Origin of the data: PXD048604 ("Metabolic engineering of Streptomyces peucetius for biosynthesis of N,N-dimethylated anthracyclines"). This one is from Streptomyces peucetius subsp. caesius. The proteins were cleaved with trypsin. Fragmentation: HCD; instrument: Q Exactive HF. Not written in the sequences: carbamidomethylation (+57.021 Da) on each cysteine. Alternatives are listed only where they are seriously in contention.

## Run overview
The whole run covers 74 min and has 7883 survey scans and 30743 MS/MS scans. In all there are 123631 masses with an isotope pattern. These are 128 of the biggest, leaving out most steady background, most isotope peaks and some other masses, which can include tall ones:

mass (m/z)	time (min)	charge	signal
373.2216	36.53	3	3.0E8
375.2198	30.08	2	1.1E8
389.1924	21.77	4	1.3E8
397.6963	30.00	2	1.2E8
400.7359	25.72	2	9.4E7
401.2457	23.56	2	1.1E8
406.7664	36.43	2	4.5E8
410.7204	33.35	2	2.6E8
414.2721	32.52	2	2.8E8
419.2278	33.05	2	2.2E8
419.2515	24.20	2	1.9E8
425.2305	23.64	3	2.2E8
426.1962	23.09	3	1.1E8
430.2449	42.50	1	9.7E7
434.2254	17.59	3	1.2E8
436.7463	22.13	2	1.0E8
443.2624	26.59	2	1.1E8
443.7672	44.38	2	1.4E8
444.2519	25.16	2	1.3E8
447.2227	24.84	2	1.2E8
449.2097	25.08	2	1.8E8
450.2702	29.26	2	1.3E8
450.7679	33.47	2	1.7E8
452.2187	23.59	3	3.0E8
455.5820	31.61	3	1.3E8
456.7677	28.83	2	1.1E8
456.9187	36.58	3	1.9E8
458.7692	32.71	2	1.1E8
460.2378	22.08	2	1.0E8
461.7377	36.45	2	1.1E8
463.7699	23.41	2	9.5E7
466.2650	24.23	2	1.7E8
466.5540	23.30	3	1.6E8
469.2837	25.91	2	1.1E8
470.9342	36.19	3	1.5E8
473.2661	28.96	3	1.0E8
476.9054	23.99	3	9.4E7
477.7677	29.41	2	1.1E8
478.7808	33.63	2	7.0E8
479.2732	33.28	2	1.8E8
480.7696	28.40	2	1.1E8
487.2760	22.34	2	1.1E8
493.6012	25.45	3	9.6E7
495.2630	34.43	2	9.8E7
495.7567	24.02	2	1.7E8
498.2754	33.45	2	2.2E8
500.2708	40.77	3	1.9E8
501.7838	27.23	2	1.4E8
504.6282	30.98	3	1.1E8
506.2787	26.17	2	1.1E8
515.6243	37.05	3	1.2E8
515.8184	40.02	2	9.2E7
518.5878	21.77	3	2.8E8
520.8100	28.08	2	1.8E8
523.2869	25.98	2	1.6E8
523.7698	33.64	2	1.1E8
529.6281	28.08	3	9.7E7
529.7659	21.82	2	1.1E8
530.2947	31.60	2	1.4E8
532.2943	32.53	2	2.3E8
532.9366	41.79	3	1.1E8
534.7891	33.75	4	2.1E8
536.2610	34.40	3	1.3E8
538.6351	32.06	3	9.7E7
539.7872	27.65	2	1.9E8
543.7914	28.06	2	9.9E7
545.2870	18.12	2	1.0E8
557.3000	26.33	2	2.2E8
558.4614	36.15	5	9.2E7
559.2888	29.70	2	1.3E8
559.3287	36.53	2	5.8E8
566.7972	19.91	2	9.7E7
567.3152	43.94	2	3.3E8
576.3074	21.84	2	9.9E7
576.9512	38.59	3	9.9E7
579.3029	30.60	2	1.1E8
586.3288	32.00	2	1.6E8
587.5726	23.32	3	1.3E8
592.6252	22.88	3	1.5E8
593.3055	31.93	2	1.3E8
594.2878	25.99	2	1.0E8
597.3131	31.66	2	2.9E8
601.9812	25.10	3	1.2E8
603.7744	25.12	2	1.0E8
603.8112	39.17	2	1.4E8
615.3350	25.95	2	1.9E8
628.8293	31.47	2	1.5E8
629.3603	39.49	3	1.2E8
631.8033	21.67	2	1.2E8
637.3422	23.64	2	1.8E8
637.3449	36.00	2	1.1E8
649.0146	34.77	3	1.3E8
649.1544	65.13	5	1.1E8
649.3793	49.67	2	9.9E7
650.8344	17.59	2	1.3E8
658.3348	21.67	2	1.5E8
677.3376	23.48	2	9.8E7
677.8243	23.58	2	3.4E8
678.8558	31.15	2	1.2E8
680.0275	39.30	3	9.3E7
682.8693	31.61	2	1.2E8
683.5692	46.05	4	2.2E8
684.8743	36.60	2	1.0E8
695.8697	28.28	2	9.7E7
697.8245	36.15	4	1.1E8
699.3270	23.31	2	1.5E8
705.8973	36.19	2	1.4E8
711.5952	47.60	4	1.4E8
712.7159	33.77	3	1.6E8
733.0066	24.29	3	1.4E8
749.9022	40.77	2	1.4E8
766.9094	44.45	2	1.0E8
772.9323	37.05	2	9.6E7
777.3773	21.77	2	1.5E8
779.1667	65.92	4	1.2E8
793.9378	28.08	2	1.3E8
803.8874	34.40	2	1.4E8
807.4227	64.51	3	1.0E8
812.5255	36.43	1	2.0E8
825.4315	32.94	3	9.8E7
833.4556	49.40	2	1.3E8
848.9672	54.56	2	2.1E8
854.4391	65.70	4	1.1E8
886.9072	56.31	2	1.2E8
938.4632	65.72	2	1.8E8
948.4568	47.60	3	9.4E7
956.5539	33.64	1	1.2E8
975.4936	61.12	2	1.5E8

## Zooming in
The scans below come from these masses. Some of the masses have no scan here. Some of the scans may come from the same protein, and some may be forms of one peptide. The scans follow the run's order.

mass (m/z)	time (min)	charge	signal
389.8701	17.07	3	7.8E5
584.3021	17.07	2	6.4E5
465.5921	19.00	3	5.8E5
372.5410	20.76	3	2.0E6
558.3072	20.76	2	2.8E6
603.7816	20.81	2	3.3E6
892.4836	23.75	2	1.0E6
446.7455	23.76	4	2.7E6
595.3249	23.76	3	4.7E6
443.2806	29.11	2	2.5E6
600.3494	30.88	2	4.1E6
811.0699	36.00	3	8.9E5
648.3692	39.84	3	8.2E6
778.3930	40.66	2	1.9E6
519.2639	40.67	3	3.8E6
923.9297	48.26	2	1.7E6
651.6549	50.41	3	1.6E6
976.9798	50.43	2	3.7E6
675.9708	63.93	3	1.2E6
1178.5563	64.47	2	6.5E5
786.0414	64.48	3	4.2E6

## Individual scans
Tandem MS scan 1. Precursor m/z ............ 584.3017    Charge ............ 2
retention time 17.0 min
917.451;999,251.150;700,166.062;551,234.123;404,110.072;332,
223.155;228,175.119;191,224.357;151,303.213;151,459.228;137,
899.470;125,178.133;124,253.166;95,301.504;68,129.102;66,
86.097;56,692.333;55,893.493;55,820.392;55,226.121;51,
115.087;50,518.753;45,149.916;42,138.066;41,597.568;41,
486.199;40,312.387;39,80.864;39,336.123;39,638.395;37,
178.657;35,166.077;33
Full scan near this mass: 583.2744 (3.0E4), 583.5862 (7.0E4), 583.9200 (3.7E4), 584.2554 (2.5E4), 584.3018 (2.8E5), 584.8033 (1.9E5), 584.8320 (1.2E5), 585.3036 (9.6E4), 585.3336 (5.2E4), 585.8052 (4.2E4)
Best candidate: IHPQEMEKR
Match confidence: near certain
Other candidates: none
Protein: Valine--tRNA ligase (valS, A0ABY6I816)
Annotation:
* 175.119 = y1
* 303.213 = y2
* 692.333 = y5
* 820.392 = y6
* 917.451 = y7
* 459.228 = y7^2
* 251.150 = b2
* 518.753 = y8-18^2
* 223.155 = a2
* 486.199 = PQEM internal
* 86.097 = immonium L/I
* 110.072 = immonium H

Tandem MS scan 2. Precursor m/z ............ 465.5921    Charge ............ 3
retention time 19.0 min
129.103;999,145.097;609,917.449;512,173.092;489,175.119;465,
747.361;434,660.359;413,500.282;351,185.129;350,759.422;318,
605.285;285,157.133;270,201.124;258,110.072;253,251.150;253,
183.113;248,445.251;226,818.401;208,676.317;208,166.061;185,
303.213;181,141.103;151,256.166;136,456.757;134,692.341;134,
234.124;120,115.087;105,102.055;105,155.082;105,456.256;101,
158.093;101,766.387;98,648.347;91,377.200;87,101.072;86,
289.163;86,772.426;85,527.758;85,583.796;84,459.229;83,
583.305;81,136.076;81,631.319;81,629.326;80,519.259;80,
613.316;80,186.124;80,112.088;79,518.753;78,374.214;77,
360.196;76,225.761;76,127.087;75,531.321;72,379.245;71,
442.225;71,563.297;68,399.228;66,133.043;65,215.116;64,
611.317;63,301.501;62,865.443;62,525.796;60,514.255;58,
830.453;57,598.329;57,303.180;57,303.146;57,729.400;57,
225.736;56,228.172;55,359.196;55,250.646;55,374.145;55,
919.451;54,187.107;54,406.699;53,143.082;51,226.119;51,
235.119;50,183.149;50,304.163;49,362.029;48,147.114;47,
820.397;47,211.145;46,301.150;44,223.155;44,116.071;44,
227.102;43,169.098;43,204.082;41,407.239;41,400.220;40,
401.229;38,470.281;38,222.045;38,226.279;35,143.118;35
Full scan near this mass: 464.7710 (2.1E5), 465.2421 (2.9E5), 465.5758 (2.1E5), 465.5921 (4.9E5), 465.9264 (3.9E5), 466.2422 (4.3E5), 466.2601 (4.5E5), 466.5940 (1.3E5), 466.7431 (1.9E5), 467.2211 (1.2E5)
Against scan 1, the neutral mass is about 227.17 Da heavier. The peaks in common include that scan's y1, y2, y5, y6, y7 and y7^2.
Best candidate: VKIHPQEMEKR
Match confidence: near certain
Other candidates: none
Protein: Valine--tRNA ligase (valS, A0ABY6I816)
Annotation:
* 175.119 = y1
* 303.213 = y2
* 563.297 = y4
* 692.341 = y5
* 820.397 = y6
* 917.449 = y7
* 459.229 = y7^2
* 527.758 = y8^2
* 648.347 = y10^2
* 228.172 = b2
* 158.093 = y1-17
* 518.753 = y8-18^2
* 211.145 = b2-17
* 101.072 = immonium Q
* 102.055 = immonium E
* 110.072 = immonium H
* 112.088 = immonium R-17
* 519.259 = y8-18^2 13C

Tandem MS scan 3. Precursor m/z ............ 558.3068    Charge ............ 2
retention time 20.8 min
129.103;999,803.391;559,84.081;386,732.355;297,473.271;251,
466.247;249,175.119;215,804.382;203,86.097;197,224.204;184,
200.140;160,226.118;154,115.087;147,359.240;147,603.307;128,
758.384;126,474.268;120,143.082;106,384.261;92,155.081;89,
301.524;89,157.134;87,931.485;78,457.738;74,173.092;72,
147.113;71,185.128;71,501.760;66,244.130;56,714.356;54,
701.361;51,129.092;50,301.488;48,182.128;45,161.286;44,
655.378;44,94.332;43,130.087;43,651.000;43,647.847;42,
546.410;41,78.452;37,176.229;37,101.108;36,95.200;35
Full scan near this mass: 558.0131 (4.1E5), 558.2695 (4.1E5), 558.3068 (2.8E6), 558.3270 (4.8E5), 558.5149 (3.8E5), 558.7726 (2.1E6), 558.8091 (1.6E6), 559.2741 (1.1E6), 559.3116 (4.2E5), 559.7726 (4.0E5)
Best candidate: LAKAEEDIAR
Match confidence: near certain
Other candidates: none
Protein: Valine--tRNA ligase (valS, A0ABY6I816)
Annotation:
* 175.119 = y1
* 359.240 = y3
* 474.268 = y4
* 603.307 = y5
* 732.355 = y6
* 803.391 = y7
* 931.485 = y8
* 466.247 = y8^2
* 501.760 = y9^2
* 185.128 = b2
* 384.261 = b4
* 457.738 = y8-17^2
* 157.134 = a2
* 84.081 = immonium K-17
* 86.097 = immonium L/I
* 101.108 = immonium K

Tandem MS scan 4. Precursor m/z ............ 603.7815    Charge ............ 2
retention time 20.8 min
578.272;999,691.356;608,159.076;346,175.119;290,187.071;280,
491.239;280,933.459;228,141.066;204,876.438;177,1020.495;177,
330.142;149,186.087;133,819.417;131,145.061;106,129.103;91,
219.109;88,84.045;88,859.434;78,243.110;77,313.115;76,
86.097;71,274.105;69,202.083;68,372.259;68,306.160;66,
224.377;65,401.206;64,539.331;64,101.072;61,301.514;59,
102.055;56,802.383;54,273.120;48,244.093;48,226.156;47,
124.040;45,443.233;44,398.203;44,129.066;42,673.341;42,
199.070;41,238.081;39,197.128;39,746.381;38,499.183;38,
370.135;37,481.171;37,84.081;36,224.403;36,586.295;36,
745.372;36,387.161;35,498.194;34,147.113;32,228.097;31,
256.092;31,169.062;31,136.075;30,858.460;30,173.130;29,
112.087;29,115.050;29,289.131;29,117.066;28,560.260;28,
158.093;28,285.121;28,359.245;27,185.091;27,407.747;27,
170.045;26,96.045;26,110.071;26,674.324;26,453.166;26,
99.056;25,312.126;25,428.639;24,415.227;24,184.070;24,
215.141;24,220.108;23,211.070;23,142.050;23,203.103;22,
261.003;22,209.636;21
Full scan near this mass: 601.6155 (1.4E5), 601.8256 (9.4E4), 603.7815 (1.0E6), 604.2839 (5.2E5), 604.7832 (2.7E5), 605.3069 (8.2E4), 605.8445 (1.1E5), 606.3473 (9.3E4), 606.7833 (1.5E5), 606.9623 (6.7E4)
Best candidate: GESGGQISGQMR
Match confidence: near certain
Other candidates: none
Protein: Valine--tRNA ligase (valS, A0ABY6I816)
Annotation:
* 175.119 = y1
* 306.160 = y2
* 491.239 = y4
* 578.272 = y5
* 691.356 = y6
* 819.417 = y7
* 876.438 = y8
* 933.459 = y9
* 1020.495 = y10
* 187.071 = b2
* 274.105 = b3
* 158.093 = y1-17
* 289.131 = y2-17
* 560.260 = y5-18
* 673.341 = y6-18
* 674.324 = y6-17
* 802.383 = y7-17
* 401.206 = y7-18^2
* 169.062 = b2-18
* 256.092 = b3-18
* 313.115 = b4-18
* 370.135 = b5-18
* 498.194 = b6-18
* 499.183 = b6-17
* 159.076 = a2
* 115.050 = GG internal
* 117.066 = SG-28 internal
* 145.061 = SG internal
* 184.070 = SGG-18 internal
* 186.087 = GQ internal
* 202.083 = SGG internal
* 243.110 = GGQ internal
* 273.120 = SGQ internal
* 330.142 = SGGQ internal
* 84.045 = immonium E-18
* 86.097 = immonium L/I
* 101.072 = immonium Q
* 102.055 = immonium E
* 112.087 = immonium R-17

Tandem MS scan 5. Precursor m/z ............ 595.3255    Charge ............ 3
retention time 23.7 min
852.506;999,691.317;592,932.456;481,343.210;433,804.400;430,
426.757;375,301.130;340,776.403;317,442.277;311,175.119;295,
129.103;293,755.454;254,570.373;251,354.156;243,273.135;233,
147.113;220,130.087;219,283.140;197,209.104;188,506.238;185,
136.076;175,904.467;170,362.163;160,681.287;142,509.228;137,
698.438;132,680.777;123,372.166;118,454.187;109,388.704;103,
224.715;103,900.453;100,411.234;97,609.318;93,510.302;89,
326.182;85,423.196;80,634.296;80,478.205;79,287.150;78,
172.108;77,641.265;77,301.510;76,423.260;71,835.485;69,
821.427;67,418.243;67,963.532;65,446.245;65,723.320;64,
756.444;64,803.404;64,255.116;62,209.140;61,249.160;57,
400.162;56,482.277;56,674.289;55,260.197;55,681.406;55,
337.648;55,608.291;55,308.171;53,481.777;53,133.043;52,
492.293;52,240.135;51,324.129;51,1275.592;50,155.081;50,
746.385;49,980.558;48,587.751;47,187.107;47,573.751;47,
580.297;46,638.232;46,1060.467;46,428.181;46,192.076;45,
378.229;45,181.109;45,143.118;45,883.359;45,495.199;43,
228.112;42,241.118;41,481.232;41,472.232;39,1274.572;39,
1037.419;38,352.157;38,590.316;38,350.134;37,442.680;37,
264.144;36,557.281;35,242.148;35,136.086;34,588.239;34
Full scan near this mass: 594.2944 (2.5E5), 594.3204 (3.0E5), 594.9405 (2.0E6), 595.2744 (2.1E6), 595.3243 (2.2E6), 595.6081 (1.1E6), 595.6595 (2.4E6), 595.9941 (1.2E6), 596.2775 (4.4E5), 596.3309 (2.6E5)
Best candidate: FRSDQGLQPGQKVPAR
Match confidence: near certain
Other candidates: none
Protein: Valine--tRNA ligase (valS, A0ABY6I816)
Annotation:
* 175.119 = y1
* 343.210 = y3
* 172.108 = y3^2
* 442.277 = y4
* 570.373 = y5
* 698.438 = y6
* 755.454 = y7
* 378.229 = y7^2
* 852.506 = y8
* 426.757 = y8^2
* 980.558 = y9
* 506.238 = b4
* 634.296 = b5
* 691.317 = b6
* 804.400 = b7
* 932.456 = b8
* 326.182 = y3-17
* 681.406 = y6-17
* 835.485 = y8-17
* 418.243 = y8-17^2
* 963.532 = y9-17
* 482.277 = y9-17^2
* 287.150 = b2-17
* 674.289 = b6-17
* 337.648 = b6-17^2
* 776.403 = a7
* 904.467 = a8
* 155.081 = PG internal
* 242.148 = LQ internal
* 283.140 = QPG internal
* 411.234 = PGQK internal
* 510.302 = PGQKV internal

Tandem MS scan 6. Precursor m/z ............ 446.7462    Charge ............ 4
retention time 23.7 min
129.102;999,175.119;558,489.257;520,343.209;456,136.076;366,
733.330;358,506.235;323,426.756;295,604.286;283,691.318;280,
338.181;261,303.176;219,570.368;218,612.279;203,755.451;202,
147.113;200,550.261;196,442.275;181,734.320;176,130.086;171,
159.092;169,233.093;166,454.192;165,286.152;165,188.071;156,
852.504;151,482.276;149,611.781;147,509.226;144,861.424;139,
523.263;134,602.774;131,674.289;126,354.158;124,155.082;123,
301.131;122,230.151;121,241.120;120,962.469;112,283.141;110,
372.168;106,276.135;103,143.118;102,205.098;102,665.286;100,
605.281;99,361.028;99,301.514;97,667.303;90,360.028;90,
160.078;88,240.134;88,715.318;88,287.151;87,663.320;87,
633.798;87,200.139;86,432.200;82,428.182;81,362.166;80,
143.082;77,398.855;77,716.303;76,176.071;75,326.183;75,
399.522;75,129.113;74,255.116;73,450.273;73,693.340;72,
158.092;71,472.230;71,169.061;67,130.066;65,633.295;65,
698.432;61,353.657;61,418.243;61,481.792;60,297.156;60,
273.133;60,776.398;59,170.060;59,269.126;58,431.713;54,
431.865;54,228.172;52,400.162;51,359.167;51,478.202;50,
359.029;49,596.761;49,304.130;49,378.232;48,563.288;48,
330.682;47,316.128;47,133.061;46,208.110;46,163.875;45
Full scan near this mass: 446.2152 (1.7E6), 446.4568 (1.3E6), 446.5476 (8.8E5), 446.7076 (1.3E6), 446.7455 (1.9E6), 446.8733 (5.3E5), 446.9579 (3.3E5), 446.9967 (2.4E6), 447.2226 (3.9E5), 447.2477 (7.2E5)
The same neutral mass as scan 5, in a different charge state and at about the same time. Recurring here: scan 5's y3, y4, y5, y6, y7, y7^2, y8 and y8^2.
Best candidate: FRSDQGLQPGQKVPAR
Match confidence: near certain
Other candidates: none
Protein: Valine--tRNA ligase (valS, A0ABY6I816)
Annotation:
* 175.119 = y1
* 343.209 = y3
* 442.275 = y4
* 570.368 = y5
* 698.432 = y6
* 755.451 = y7
* 378.232 = y7^2
* 852.504 = y8
* 426.756 = y8^2
* 506.235 = b4
* 691.318 = b6
* 158.092 = y1-17
* 326.183 = y3-17
* 418.243 = y8-17^2
* 482.276 = y9-17^2
* 287.151 = b2-17
* 674.289 = b6-17
* 663.320 = a6
* 283.141 = QPG internal
* 359.167 = RSD internal
* 129.113 = immonium R

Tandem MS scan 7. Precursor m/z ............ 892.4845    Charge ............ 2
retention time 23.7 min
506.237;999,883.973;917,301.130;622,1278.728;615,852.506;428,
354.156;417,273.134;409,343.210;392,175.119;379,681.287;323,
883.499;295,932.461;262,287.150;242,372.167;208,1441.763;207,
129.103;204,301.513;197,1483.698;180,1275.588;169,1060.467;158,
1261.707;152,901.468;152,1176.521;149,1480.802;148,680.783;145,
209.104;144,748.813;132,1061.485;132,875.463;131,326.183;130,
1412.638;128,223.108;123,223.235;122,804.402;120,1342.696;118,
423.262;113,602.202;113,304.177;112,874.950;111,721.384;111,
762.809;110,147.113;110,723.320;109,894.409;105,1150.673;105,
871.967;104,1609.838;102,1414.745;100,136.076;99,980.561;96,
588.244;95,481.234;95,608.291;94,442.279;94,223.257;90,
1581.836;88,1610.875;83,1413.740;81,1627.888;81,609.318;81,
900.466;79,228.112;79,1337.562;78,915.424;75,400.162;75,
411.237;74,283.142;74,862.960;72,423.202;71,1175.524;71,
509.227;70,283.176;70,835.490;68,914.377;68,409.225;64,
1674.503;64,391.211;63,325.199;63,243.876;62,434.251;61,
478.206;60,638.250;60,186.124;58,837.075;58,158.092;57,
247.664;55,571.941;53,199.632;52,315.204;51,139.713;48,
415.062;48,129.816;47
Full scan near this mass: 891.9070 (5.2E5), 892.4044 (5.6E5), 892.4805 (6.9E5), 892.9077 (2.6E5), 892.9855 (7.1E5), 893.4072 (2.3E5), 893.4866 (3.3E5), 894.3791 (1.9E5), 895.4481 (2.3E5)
The same neutral mass as scan 5, at another charge and at about the same time. Shared peaks include that scan's b4, b7, b8, y1, y3, y4, y8 and y9.
Best candidate: FRSDQGLQPGQKVPAR
Match confidence: near certain
Other candidates: none
Protein: Valine--tRNA ligase (valS, A0ABY6I816)
Annotation:
* 175.119 = y1
* 343.210 = y3
* 442.279 = y4
* 852.506 = y8
* 980.561 = y9
* 1150.673 = y11
* 1278.728 = y12
* 1480.802 = y14
* 304.177 = b2
* 391.211 = b3
* 506.237 = b4
* 804.402 = b7
* 932.461 = b8
* 1342.696 = b12
* 1441.763 = b13
* 721.384 = b13^2
* 1609.838 = b15
* 158.092 = y1-17
* 325.199 = y3-18
* 326.183 = y3-17
* 835.490 = y8-17
* 1261.707 = y12-17
* 287.150 = b2-17
* 915.424 = b8-17
* 883.973 = precursor-17^2
* 283.142 = QPG internal
* 411.237 = PGQK internal

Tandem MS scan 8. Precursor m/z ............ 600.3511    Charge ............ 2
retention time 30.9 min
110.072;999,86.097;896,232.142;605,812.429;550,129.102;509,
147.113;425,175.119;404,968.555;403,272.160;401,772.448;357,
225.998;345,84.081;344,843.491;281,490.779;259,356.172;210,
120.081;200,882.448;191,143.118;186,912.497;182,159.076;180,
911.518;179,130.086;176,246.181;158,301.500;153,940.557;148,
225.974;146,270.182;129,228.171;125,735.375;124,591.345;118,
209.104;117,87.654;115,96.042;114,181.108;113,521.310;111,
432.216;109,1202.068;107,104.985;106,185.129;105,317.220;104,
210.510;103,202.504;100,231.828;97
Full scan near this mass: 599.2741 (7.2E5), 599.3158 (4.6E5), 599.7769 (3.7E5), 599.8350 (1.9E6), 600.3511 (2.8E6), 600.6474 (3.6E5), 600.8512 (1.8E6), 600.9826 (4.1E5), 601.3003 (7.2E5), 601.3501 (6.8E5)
Best candidate: SAIVGALRAEGR
Match confidence: likely
Other candidates: none
Protein: Valine--tRNA ligase (valS, A0ABY6I816), if the peptide is right
Annotation:
* 175.119 = y1
* 232.142 = y2
* 432.216 = y4
* 772.448 = y7
* 521.310 = y10^2
* 159.076 = b2
* 272.160 = b3
* 968.555 = b10
* 812.429 = y8-17
* 911.518 = y9-17
* 940.557 = a10
* 591.345 = precursor-18^2
* 185.129 = AI internal
* 270.182 = IVG internal
* 86.097 = immonium L/I

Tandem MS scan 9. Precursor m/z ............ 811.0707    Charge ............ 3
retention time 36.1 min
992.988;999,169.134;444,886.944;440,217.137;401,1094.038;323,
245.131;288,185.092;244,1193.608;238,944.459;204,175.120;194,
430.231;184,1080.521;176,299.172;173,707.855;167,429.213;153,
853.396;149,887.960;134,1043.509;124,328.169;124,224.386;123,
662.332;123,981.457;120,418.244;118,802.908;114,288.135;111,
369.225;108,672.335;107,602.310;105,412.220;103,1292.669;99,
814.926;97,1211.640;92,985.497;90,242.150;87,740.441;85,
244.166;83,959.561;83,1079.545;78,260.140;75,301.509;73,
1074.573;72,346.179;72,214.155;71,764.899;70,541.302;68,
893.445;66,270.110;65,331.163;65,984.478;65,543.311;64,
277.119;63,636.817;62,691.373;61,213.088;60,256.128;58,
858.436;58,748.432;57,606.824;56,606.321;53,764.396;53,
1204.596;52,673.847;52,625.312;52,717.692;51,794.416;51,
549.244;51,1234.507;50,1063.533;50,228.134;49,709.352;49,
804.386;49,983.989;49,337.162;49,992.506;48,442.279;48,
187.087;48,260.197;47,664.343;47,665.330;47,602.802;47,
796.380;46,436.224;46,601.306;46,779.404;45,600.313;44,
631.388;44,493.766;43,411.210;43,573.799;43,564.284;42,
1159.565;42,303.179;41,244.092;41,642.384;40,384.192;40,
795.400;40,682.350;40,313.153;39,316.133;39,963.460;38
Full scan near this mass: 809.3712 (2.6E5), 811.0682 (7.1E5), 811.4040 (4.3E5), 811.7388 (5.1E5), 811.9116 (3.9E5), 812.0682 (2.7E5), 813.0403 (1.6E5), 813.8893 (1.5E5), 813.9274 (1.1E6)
Best candidate: LMTTPDGSTLAAASEPTRGPSSAGR
Match confidence: near certain
Other candidates: none
Annotation:
* 175.120 = y1
* 303.179 = y3
* 636.817 = y13^2
* 672.335 = y14^2
* 707.855 = y15^2
* 764.396 = y16^2
* 814.926 = y17^2
* 858.436 = y18^2
* 886.944 = y19^2
* 944.459 = y20^2
* 992.988 = y21^2
* 1043.509 = y22^2
* 1094.038 = y23^2
* 245.131 = b2
* 346.179 = b3
* 1159.565 = b12
* 436.224 = y9-17^2
* 983.989 = y21-18^2
* 984.478 = y21-17^2
* 328.169 = b3-18
* 429.213 = b4-18
* 217.137 = a2
* 185.092 = PS internal
* 213.088 = PD internal
* 270.110 = PDG internal
* 764.899 = y16^2 13C
Likely co-fragmented peptide: DSKVIVQGMTGATGMK, 2+, precursor 811.92. Ions: b3 331.163, b4 430.231, b5 543.311, y6 564.284, b6 642.384, y7 665.330, y11 1080.521, y12 1193.608, y13 1292.669

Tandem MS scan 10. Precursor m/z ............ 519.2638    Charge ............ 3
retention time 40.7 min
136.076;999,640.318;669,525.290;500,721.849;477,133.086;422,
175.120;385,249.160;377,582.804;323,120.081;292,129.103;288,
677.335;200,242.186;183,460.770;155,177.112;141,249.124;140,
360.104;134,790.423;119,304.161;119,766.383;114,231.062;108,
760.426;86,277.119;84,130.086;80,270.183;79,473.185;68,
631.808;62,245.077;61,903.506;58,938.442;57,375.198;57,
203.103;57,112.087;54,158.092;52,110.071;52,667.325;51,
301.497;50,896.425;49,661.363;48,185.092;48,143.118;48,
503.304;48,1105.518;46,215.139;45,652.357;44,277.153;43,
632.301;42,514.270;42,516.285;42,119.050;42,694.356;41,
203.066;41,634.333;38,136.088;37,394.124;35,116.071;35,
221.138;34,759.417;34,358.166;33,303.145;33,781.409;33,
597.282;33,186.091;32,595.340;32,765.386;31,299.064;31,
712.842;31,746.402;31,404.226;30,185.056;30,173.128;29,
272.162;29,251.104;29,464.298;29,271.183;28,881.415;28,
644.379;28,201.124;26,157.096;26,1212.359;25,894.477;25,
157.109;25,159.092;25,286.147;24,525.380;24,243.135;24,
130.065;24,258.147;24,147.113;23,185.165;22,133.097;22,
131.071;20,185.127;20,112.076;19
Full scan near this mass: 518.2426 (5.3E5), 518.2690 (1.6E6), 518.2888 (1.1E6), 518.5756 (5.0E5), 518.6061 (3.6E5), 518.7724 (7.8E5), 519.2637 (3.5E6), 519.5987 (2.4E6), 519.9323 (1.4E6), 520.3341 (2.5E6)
Best candidate: LYDDELIYRAER
Match confidence: near certain
Other candidates: none
Protein: Valine--tRNA ligase (valS, A0ABY6I816)
Annotation:
* 175.120 = y1
* 304.161 = y2
* 375.198 = y3
* 694.356 = y5
* 404.226 = y6^2
* 460.770 = y7^2
* 525.290 = y8^2
* 582.804 = y9^2
* 640.318 = y10^2
* 721.849 = y11^2
* 277.153 = b2
* 157.109 = y1-18
* 158.092 = y1-17
* 514.270 = y4-17
* 677.335 = y5-17
* 790.423 = y6-17
* 903.506 = y7-17
* 516.285 = y8-18^2
* 631.808 = y10-17^2
* 712.842 = y11-18^2
* 249.160 = a2
* 203.066 = DD-28 internal
* 215.139 = EL-28 internal
* 231.062 = DD internal
* 243.135 = EL internal
* 245.077 = DE internal
* 360.104 = DDE internal
* 394.124 = YDD internal
* 473.185 = DDEL internal
* 112.087 = immonium R-17
* 136.076 = immonium Y

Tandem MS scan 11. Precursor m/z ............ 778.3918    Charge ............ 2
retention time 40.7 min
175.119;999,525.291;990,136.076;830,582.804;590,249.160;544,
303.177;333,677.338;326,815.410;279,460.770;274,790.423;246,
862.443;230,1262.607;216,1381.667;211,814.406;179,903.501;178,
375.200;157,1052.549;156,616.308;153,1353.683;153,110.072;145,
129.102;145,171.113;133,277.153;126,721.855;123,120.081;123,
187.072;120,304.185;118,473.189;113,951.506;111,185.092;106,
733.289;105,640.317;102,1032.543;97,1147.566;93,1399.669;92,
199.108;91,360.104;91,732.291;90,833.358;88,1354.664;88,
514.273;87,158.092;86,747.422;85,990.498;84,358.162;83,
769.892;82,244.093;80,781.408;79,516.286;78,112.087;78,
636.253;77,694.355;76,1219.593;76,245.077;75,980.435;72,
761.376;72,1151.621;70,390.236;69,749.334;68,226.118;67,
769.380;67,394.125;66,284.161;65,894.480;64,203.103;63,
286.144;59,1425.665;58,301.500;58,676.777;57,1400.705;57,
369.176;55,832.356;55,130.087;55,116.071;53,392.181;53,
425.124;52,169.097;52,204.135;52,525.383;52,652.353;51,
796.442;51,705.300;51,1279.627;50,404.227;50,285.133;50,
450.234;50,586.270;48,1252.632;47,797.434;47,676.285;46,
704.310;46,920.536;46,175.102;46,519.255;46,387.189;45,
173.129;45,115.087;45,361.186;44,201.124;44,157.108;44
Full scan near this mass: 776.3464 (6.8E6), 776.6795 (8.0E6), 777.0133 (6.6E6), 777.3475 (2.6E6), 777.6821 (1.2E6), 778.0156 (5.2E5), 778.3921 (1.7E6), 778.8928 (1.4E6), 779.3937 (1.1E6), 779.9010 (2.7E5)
The same neutral mass as scan 10, at another charge and at about the same time. The peaks in common include that scan's y3, y5, y6^2, y7^2, y8^2, y9^2, y10^2 and y11^2.
Best candidate: LYDDELIYRAER
Match confidence: near certain
Other candidates: none
Protein: Valine--tRNA ligase (valS, A0ABY6I816)
Annotation:
* 175.119 = y1
* 375.200 = y3
* 694.355 = y5
* 404.227 = y6^2
* 920.536 = y7
* 460.770 = y7^2
* 525.291 = y8^2
* 582.804 = y9^2
* 1279.627 = y10
* 640.317 = y10^2
* 721.855 = y11^2
* 277.153 = b2
* 392.181 = b3
* 636.253 = b5
* 749.334 = b6
* 1252.632 = b10
* 1381.667 = b11
* 157.108 = y1-18
* 158.092 = y1-17
* 514.273 = y4-17
* 677.338 = y5-17
* 790.423 = y6-17
* 903.501 = y7-17
* 1032.543 = y8-17
* 516.286 = y8-18^2
* 1147.566 = y9-17
* 1262.607 = y10-17
* 1425.665 = y11-17
* 249.160 = a2
* 769.380 = precursor-18^2
* 245.077 = DE internal
* 358.162 = DEL internal
* 360.104 = DDE internal
* 390.236 = LIY internal
* 394.125 = YDD internal
* 473.189 = DDEL internal
* 112.087 = immonium R-17
* 136.076 = immonium Y

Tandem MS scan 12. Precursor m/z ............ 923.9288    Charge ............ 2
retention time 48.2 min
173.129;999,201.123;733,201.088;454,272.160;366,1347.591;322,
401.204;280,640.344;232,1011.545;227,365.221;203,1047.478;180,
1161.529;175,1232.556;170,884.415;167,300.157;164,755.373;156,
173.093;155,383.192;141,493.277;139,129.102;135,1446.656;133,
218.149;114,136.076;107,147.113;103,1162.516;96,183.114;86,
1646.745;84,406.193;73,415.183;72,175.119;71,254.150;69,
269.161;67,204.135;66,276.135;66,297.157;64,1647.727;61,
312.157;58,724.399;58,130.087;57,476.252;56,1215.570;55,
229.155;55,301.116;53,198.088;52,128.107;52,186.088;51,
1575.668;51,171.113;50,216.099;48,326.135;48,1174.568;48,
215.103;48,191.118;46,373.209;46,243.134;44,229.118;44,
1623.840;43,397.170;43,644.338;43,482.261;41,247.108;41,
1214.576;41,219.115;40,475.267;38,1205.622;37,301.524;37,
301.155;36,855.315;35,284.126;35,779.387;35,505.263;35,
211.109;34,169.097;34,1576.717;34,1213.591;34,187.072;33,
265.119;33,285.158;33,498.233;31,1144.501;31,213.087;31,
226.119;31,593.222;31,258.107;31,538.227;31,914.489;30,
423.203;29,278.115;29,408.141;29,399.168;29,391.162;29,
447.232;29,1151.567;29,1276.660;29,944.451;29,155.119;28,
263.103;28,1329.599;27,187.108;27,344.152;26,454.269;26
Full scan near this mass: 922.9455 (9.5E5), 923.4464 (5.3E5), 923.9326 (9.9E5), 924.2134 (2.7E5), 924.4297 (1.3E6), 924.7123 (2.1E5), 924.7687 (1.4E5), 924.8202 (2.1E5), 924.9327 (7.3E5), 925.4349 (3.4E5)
Best candidate: TVAEVDANYEDFQFAK
Match confidence: near certain
Other candidates: none
Protein: Valine--tRNA ligase (valS, A0ABY6I816)
Annotation:
* 147.113 = y1
* 218.149 = y2
* 365.221 = y3
* 493.277 = y4
* 640.344 = y5
* 755.373 = y6
* 884.415 = y7
* 1047.478 = y8
* 1161.529 = y9
* 1232.556 = y10
* 1347.591 = y11
* 1446.656 = y12
* 1646.745 = y14
* 201.123 = b2
* 272.160 = b3
* 401.204 = b4
* 129.102 = y1-18
* 130.087 = y1-17
* 475.267 = y4-18
* 476.252 = y4-17
* 1144.501 = y9-17
* 183.114 = b2-18
* 254.150 = b3-18
* 383.192 = b4-18
* 482.261 = b5-18
* 173.129 = a2
* 373.209 = a4
* 171.113 = VA internal
* 173.093 = AE-28 internal
* 186.088 = AN internal
* 187.072 = DA internal
* 187.108 = VD-28 internal
* 201.088 = AE internal
* 211.109 = EV-18 internal
* 215.103 = VD internal
* 229.118 = EV internal
* 263.103 = DF internal
* 276.135 = FQ internal
* 278.115 = NY internal
* 300.157 = VAE internal
* 301.116 = DAN internal
* 391.162 = DFQ internal
* 408.141 = YED internal
* 415.183 = AEVD internal
* 423.203 = FQF internal
* 538.227 = DFQF internal
* 136.076 = immonium Y

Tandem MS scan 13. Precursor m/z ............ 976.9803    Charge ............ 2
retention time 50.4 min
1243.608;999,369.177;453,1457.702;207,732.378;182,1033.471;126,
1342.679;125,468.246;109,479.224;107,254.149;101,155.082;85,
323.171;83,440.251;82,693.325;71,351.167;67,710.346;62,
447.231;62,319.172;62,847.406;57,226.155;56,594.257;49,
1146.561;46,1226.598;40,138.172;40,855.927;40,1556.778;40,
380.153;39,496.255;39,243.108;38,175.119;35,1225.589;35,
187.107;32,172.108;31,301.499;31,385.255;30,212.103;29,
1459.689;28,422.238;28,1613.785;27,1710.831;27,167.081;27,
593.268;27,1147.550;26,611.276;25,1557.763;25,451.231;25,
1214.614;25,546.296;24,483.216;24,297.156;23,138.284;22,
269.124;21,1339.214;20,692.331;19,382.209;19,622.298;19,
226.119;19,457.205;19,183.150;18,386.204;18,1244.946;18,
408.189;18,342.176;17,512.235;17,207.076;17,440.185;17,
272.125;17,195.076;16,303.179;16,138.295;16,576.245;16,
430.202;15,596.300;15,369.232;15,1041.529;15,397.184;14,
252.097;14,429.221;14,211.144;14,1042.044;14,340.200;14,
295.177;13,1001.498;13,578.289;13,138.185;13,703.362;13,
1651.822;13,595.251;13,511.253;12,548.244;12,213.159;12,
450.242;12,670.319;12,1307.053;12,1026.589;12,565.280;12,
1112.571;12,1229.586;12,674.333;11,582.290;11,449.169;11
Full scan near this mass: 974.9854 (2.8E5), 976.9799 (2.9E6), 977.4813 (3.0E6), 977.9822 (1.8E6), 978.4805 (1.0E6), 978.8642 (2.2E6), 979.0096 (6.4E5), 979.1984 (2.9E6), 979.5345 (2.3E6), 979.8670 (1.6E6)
Best candidate: GANPGVDVPIGEDWVQGSR
Match confidence: near certain
Other candidates: none
Protein: Valine--tRNA ligase (valS, A0ABY6I816)
Annotation:
* 175.119 = y1
* 319.172 = y3
* 447.231 = y4
* 546.296 = y5
* 732.378 = y6
* 847.406 = y7
* 1033.471 = y9
* 1146.561 = y10
* 1243.608 = y11
* 1342.679 = y12
* 1457.702 = y13
* 1556.778 = y14
* 1613.785 = y15
* 1710.831 = y16
* 855.927 = y16^2
* 243.108 = b3
* 397.184 = b5
* 496.255 = b6
* 611.276 = b7
* 710.346 = b8
* 429.221 = y4-18
* 430.202 = y4-17
* 1225.589 = y11-18
* 380.153 = b5-17
* 479.224 = b6-17
* 593.268 = b7-18
* 594.257 = b7-17
* 692.331 = b8-18
* 693.325 = b8-17
* 155.082 = PG internal
* 183.150 = PI-28 internal
* 211.144 = PI internal
* 212.103 = NP internal
* 254.149 = PGV internal
* 269.124 = NPG internal
* 272.125 = GVD internal
* 369.177 = PGVD internal
* 468.246 = PGVDV internal
* 512.235 = PIGED internal
* 1226.598 = y11-18 13C

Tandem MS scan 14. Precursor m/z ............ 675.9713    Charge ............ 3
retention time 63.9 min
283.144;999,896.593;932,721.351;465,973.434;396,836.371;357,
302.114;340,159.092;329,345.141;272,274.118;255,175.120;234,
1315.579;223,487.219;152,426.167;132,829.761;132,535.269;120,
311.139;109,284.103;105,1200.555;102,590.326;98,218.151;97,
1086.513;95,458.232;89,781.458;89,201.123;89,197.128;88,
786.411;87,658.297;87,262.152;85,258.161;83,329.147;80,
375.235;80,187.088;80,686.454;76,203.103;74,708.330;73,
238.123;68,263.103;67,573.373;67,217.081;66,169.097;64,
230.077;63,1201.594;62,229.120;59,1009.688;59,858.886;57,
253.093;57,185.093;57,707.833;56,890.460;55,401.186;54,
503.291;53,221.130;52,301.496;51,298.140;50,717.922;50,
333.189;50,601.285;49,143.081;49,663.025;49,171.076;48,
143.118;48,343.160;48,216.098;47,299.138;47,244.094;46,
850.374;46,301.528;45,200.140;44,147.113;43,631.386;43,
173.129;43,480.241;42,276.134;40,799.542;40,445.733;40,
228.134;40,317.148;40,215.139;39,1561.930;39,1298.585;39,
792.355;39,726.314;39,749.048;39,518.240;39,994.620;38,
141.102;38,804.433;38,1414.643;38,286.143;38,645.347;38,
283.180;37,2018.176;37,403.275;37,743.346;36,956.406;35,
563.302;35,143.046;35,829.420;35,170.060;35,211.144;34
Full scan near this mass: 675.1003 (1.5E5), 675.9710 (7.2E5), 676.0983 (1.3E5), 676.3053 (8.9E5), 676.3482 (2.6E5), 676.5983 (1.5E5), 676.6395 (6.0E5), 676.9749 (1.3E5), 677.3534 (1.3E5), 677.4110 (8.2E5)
Best candidate: YFDWVDNLHDWCISR
Match confidence: near certain
Other candidates: none
Protein: Valine--tRNA ligase (valS, A0ABY6I816)
Annotation:
* 175.120 = y1
* 262.152 = y2
* 375.235 = y3
* 535.269 = y4
* 721.351 = y5
* 836.371 = y6
* 973.434 = y7
* 487.219 = y7^2
* 1086.513 = y8
* 1200.555 = y9
* 1315.579 = y10
* 658.297 = y10^2
* 1414.643 = y11
* 707.833 = y11^2
* 311.139 = b2
* 426.167 = b3
* 518.240 = y4-17
* 956.406 = y7-17
* 792.355 = y12-17^2
* 283.144 = a2
* 173.129 = IS-28 internal
* 200.140 = NL-28 internal
* 201.123 = IS internal
* 228.134 = NL internal
* 230.077 = DN internal
* 253.093 = HD internal
* 263.103 = FD internal
* 274.118 = DW-28 internal
* 302.114 = DW internal
* 329.147 = VDN internal
* 343.160 = DNL internal
* 159.092 = immonium W
* 708.330 = y11^2 13C

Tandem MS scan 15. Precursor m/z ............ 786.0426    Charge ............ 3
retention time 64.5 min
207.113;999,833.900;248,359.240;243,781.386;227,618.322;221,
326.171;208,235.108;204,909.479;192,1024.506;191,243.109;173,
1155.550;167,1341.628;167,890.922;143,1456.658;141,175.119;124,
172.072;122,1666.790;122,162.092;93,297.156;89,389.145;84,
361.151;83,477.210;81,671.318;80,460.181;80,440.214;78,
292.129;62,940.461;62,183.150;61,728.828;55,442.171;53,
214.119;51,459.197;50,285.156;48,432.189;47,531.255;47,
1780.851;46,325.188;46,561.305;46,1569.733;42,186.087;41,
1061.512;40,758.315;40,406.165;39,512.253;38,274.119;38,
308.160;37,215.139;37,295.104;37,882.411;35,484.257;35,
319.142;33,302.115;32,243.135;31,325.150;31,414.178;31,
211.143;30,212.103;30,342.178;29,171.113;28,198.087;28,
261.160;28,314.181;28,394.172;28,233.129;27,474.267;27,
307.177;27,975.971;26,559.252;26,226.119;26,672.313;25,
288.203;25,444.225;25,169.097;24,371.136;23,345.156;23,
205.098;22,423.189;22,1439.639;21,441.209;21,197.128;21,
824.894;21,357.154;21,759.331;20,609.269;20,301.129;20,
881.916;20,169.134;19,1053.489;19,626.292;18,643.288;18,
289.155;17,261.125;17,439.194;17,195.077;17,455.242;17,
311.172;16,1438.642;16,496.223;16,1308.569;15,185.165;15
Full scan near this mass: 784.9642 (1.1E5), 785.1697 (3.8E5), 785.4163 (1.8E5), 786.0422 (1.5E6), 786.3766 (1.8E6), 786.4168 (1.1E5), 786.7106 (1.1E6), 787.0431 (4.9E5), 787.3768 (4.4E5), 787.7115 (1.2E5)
Best candidate: SFGNAVNPLDWMDKYGSDALR
Match confidence: near certain
Other candidates: none
Protein: Valine--tRNA ligase (valS, A0ABY6I816)
Annotation:
* 175.119 = y1
* 288.203 = y2
* 359.240 = y3
* 474.267 = y4
* 561.305 = y5
* 618.322 = y6
* 781.386 = y7
* 909.479 = y8
* 455.242 = y8^2
* 1024.506 = y9
* 1155.550 = y10
* 1341.628 = y11
* 671.318 = y11^2
* 1456.658 = y12
* 728.828 = y12^2
* 1569.733 = y13
* 1666.790 = y14
* 833.900 = y14^2
* 890.922 = y15^2
* 940.461 = y16^2
* 975.971 = y17^2
* 1061.512 = y19^2
* 235.108 = b2
* 292.129 = b3
* 477.210 = b5
* 1438.642 = y12-18
* 1439.639 = y12-17
* 824.894 = y14-18^2
* 881.916 = y15-18^2
* 882.411 = y15-17^2
* 274.119 = b3-18
* 389.145 = b4-17
* 459.197 = b5-18
* 460.181 = b5-17
* 559.252 = b6-17
* 672.313 = b7-18
* 207.113 = a2
* 171.113 = AV internal
* 172.072 = GN internal
* 183.150 = PL-28 internal
* 186.087 = NA internal
* 205.098 = FG internal
* 211.143 = PL internal
* 212.103 = NP internal
* 214.119 = VN internal
* 243.109 = GNA internal
* 285.156 = NAV internal
* 302.115 = DW internal
* 311.172 = VNP internal
* 319.142 = FGN internal
* 325.188 = NPL internal
* 326.171 = PLD internal
* 342.178 = GNAV internal
* 440.214 = NPLD internal
* 512.253 = PLDW internal
* 643.288 = PLDWM internal
* 758.315 = PLDWMD internal

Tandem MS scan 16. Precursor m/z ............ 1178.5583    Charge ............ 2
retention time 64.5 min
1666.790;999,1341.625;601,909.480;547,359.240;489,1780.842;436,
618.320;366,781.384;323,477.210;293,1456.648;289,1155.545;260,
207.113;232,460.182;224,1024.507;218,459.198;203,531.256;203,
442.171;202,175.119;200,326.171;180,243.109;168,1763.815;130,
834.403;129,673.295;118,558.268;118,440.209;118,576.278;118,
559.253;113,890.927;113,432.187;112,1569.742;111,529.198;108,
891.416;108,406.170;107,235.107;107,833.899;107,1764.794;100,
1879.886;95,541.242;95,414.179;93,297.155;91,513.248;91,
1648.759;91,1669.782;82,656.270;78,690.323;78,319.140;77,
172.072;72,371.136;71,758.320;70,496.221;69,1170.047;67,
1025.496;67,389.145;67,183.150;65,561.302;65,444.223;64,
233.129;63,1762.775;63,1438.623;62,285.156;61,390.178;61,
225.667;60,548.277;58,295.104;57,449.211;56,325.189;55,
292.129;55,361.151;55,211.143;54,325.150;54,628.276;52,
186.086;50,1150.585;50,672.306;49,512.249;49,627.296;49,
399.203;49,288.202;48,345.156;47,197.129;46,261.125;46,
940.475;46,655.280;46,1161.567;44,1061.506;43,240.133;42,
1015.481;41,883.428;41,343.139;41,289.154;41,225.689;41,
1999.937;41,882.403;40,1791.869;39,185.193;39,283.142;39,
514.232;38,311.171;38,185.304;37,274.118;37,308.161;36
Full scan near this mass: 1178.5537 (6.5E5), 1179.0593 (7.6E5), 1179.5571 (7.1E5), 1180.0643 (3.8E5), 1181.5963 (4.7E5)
The same neutral mass as scan 15, at another charge and at about the same time. Shared peaks include that scan's y10, y11, y12, y13, y14, y14^2, y15^2 and y19^2.
Best candidate: SFGNAVNPLDWMDKYGSDALR
Match confidence: near certain
Other candidates: none
Protein: Valine--tRNA ligase (valS, A0ABY6I816)
Annotation:
* 175.119 = y1
* 288.202 = y2
* 359.240 = y3
* 561.302 = y5
* 618.320 = y6
* 781.384 = y7
* 909.480 = y8
* 1024.507 = y9
* 1155.545 = y10
* 1341.625 = y11
* 1456.648 = y12
* 1569.742 = y13
* 1666.790 = y14
* 833.899 = y14^2
* 1780.842 = y15
* 890.927 = y15^2
* 1879.886 = y16
* 1061.506 = y19^2
* 235.107 = b2
* 292.129 = b3
* 406.170 = b4
* 477.210 = b5
* 576.278 = b6
* 690.323 = b7
* 1015.481 = b10
* 1648.759 = y14-18
* 1763.815 = y15-17
* 882.403 = y15-17^2
* 274.118 = b3-18
* 389.145 = b4-17
* 459.198 = b5-18
* 460.182 = b5-17
* 558.268 = b6-18
* 559.253 = b6-17
* 672.306 = b7-18
* 673.295 = b7-17
* 883.428 = b9-17
* 207.113 = a2
* 449.211 = a5
* 1170.047 = precursor-17^2
* 172.072 = GN internal
* 183.150 = PL-28 internal
* 186.086 = NA internal
* 211.143 = PL internal
* 243.109 = GNA internal
* 285.156 = NAV internal
* 311.171 = VNP internal
* 319.140 = FGN internal
* 325.189 = NPL internal
* 326.171 = PLD internal
* 390.178 = FGNA internal
* 512.249 = PLDW internal
* 758.320 = PLDWMD internal
* 834.403 = y14^2 13C

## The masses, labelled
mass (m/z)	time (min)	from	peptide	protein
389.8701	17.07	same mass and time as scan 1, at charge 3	IHPQEMEKR	valS
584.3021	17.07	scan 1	IHPQEMEKR	valS
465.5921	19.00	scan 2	VKIHPQEMEKR	valS
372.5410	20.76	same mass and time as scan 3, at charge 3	LAKAEEDIAR	valS
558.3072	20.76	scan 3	LAKAEEDIAR	valS
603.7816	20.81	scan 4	GESGGQISGQMR	valS
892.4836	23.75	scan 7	FRSDQGLQPGQKVPAR	valS
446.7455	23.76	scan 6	FRSDQGLQPGQKVPAR	valS
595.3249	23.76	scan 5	FRSDQGLQPGQKVPAR	valS
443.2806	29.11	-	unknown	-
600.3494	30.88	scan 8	SAIVGALRAEGR (uncertain)	valS, if the peptide is right
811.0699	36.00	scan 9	LMTTPDGSTLAAASEPTRGPSSAGR	-
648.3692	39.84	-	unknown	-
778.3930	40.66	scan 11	LYDDELIYRAER	valS
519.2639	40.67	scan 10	LYDDELIYRAER	valS
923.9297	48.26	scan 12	TVAEVDANYEDFQFAK	valS
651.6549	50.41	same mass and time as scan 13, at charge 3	GANPGVDVPIGEDWVQGSR	valS
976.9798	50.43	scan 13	GANPGVDVPIGEDWVQGSR	valS
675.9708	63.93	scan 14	YFDWVDNLHDWCISR	valS
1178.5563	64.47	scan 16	SFGNAVNPLDWMDKYGSDALR	valS
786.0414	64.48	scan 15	SFGNAVNPLDWMDKYGSDALR	valS

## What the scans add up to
- Scans 1, 2, 3, 4, 5, 6, 7, 10, 11, 12, 13, 14, 15 and 16: 10 peptides of Valine--tRNA ligase (valS, A0ABY6I816). These scans cover residues 132-143, 173-184, 389-414, 534-554, 560-578, 622-637, 741-756 and 853-862 of its 873 residues. Scan 8 may belong here too.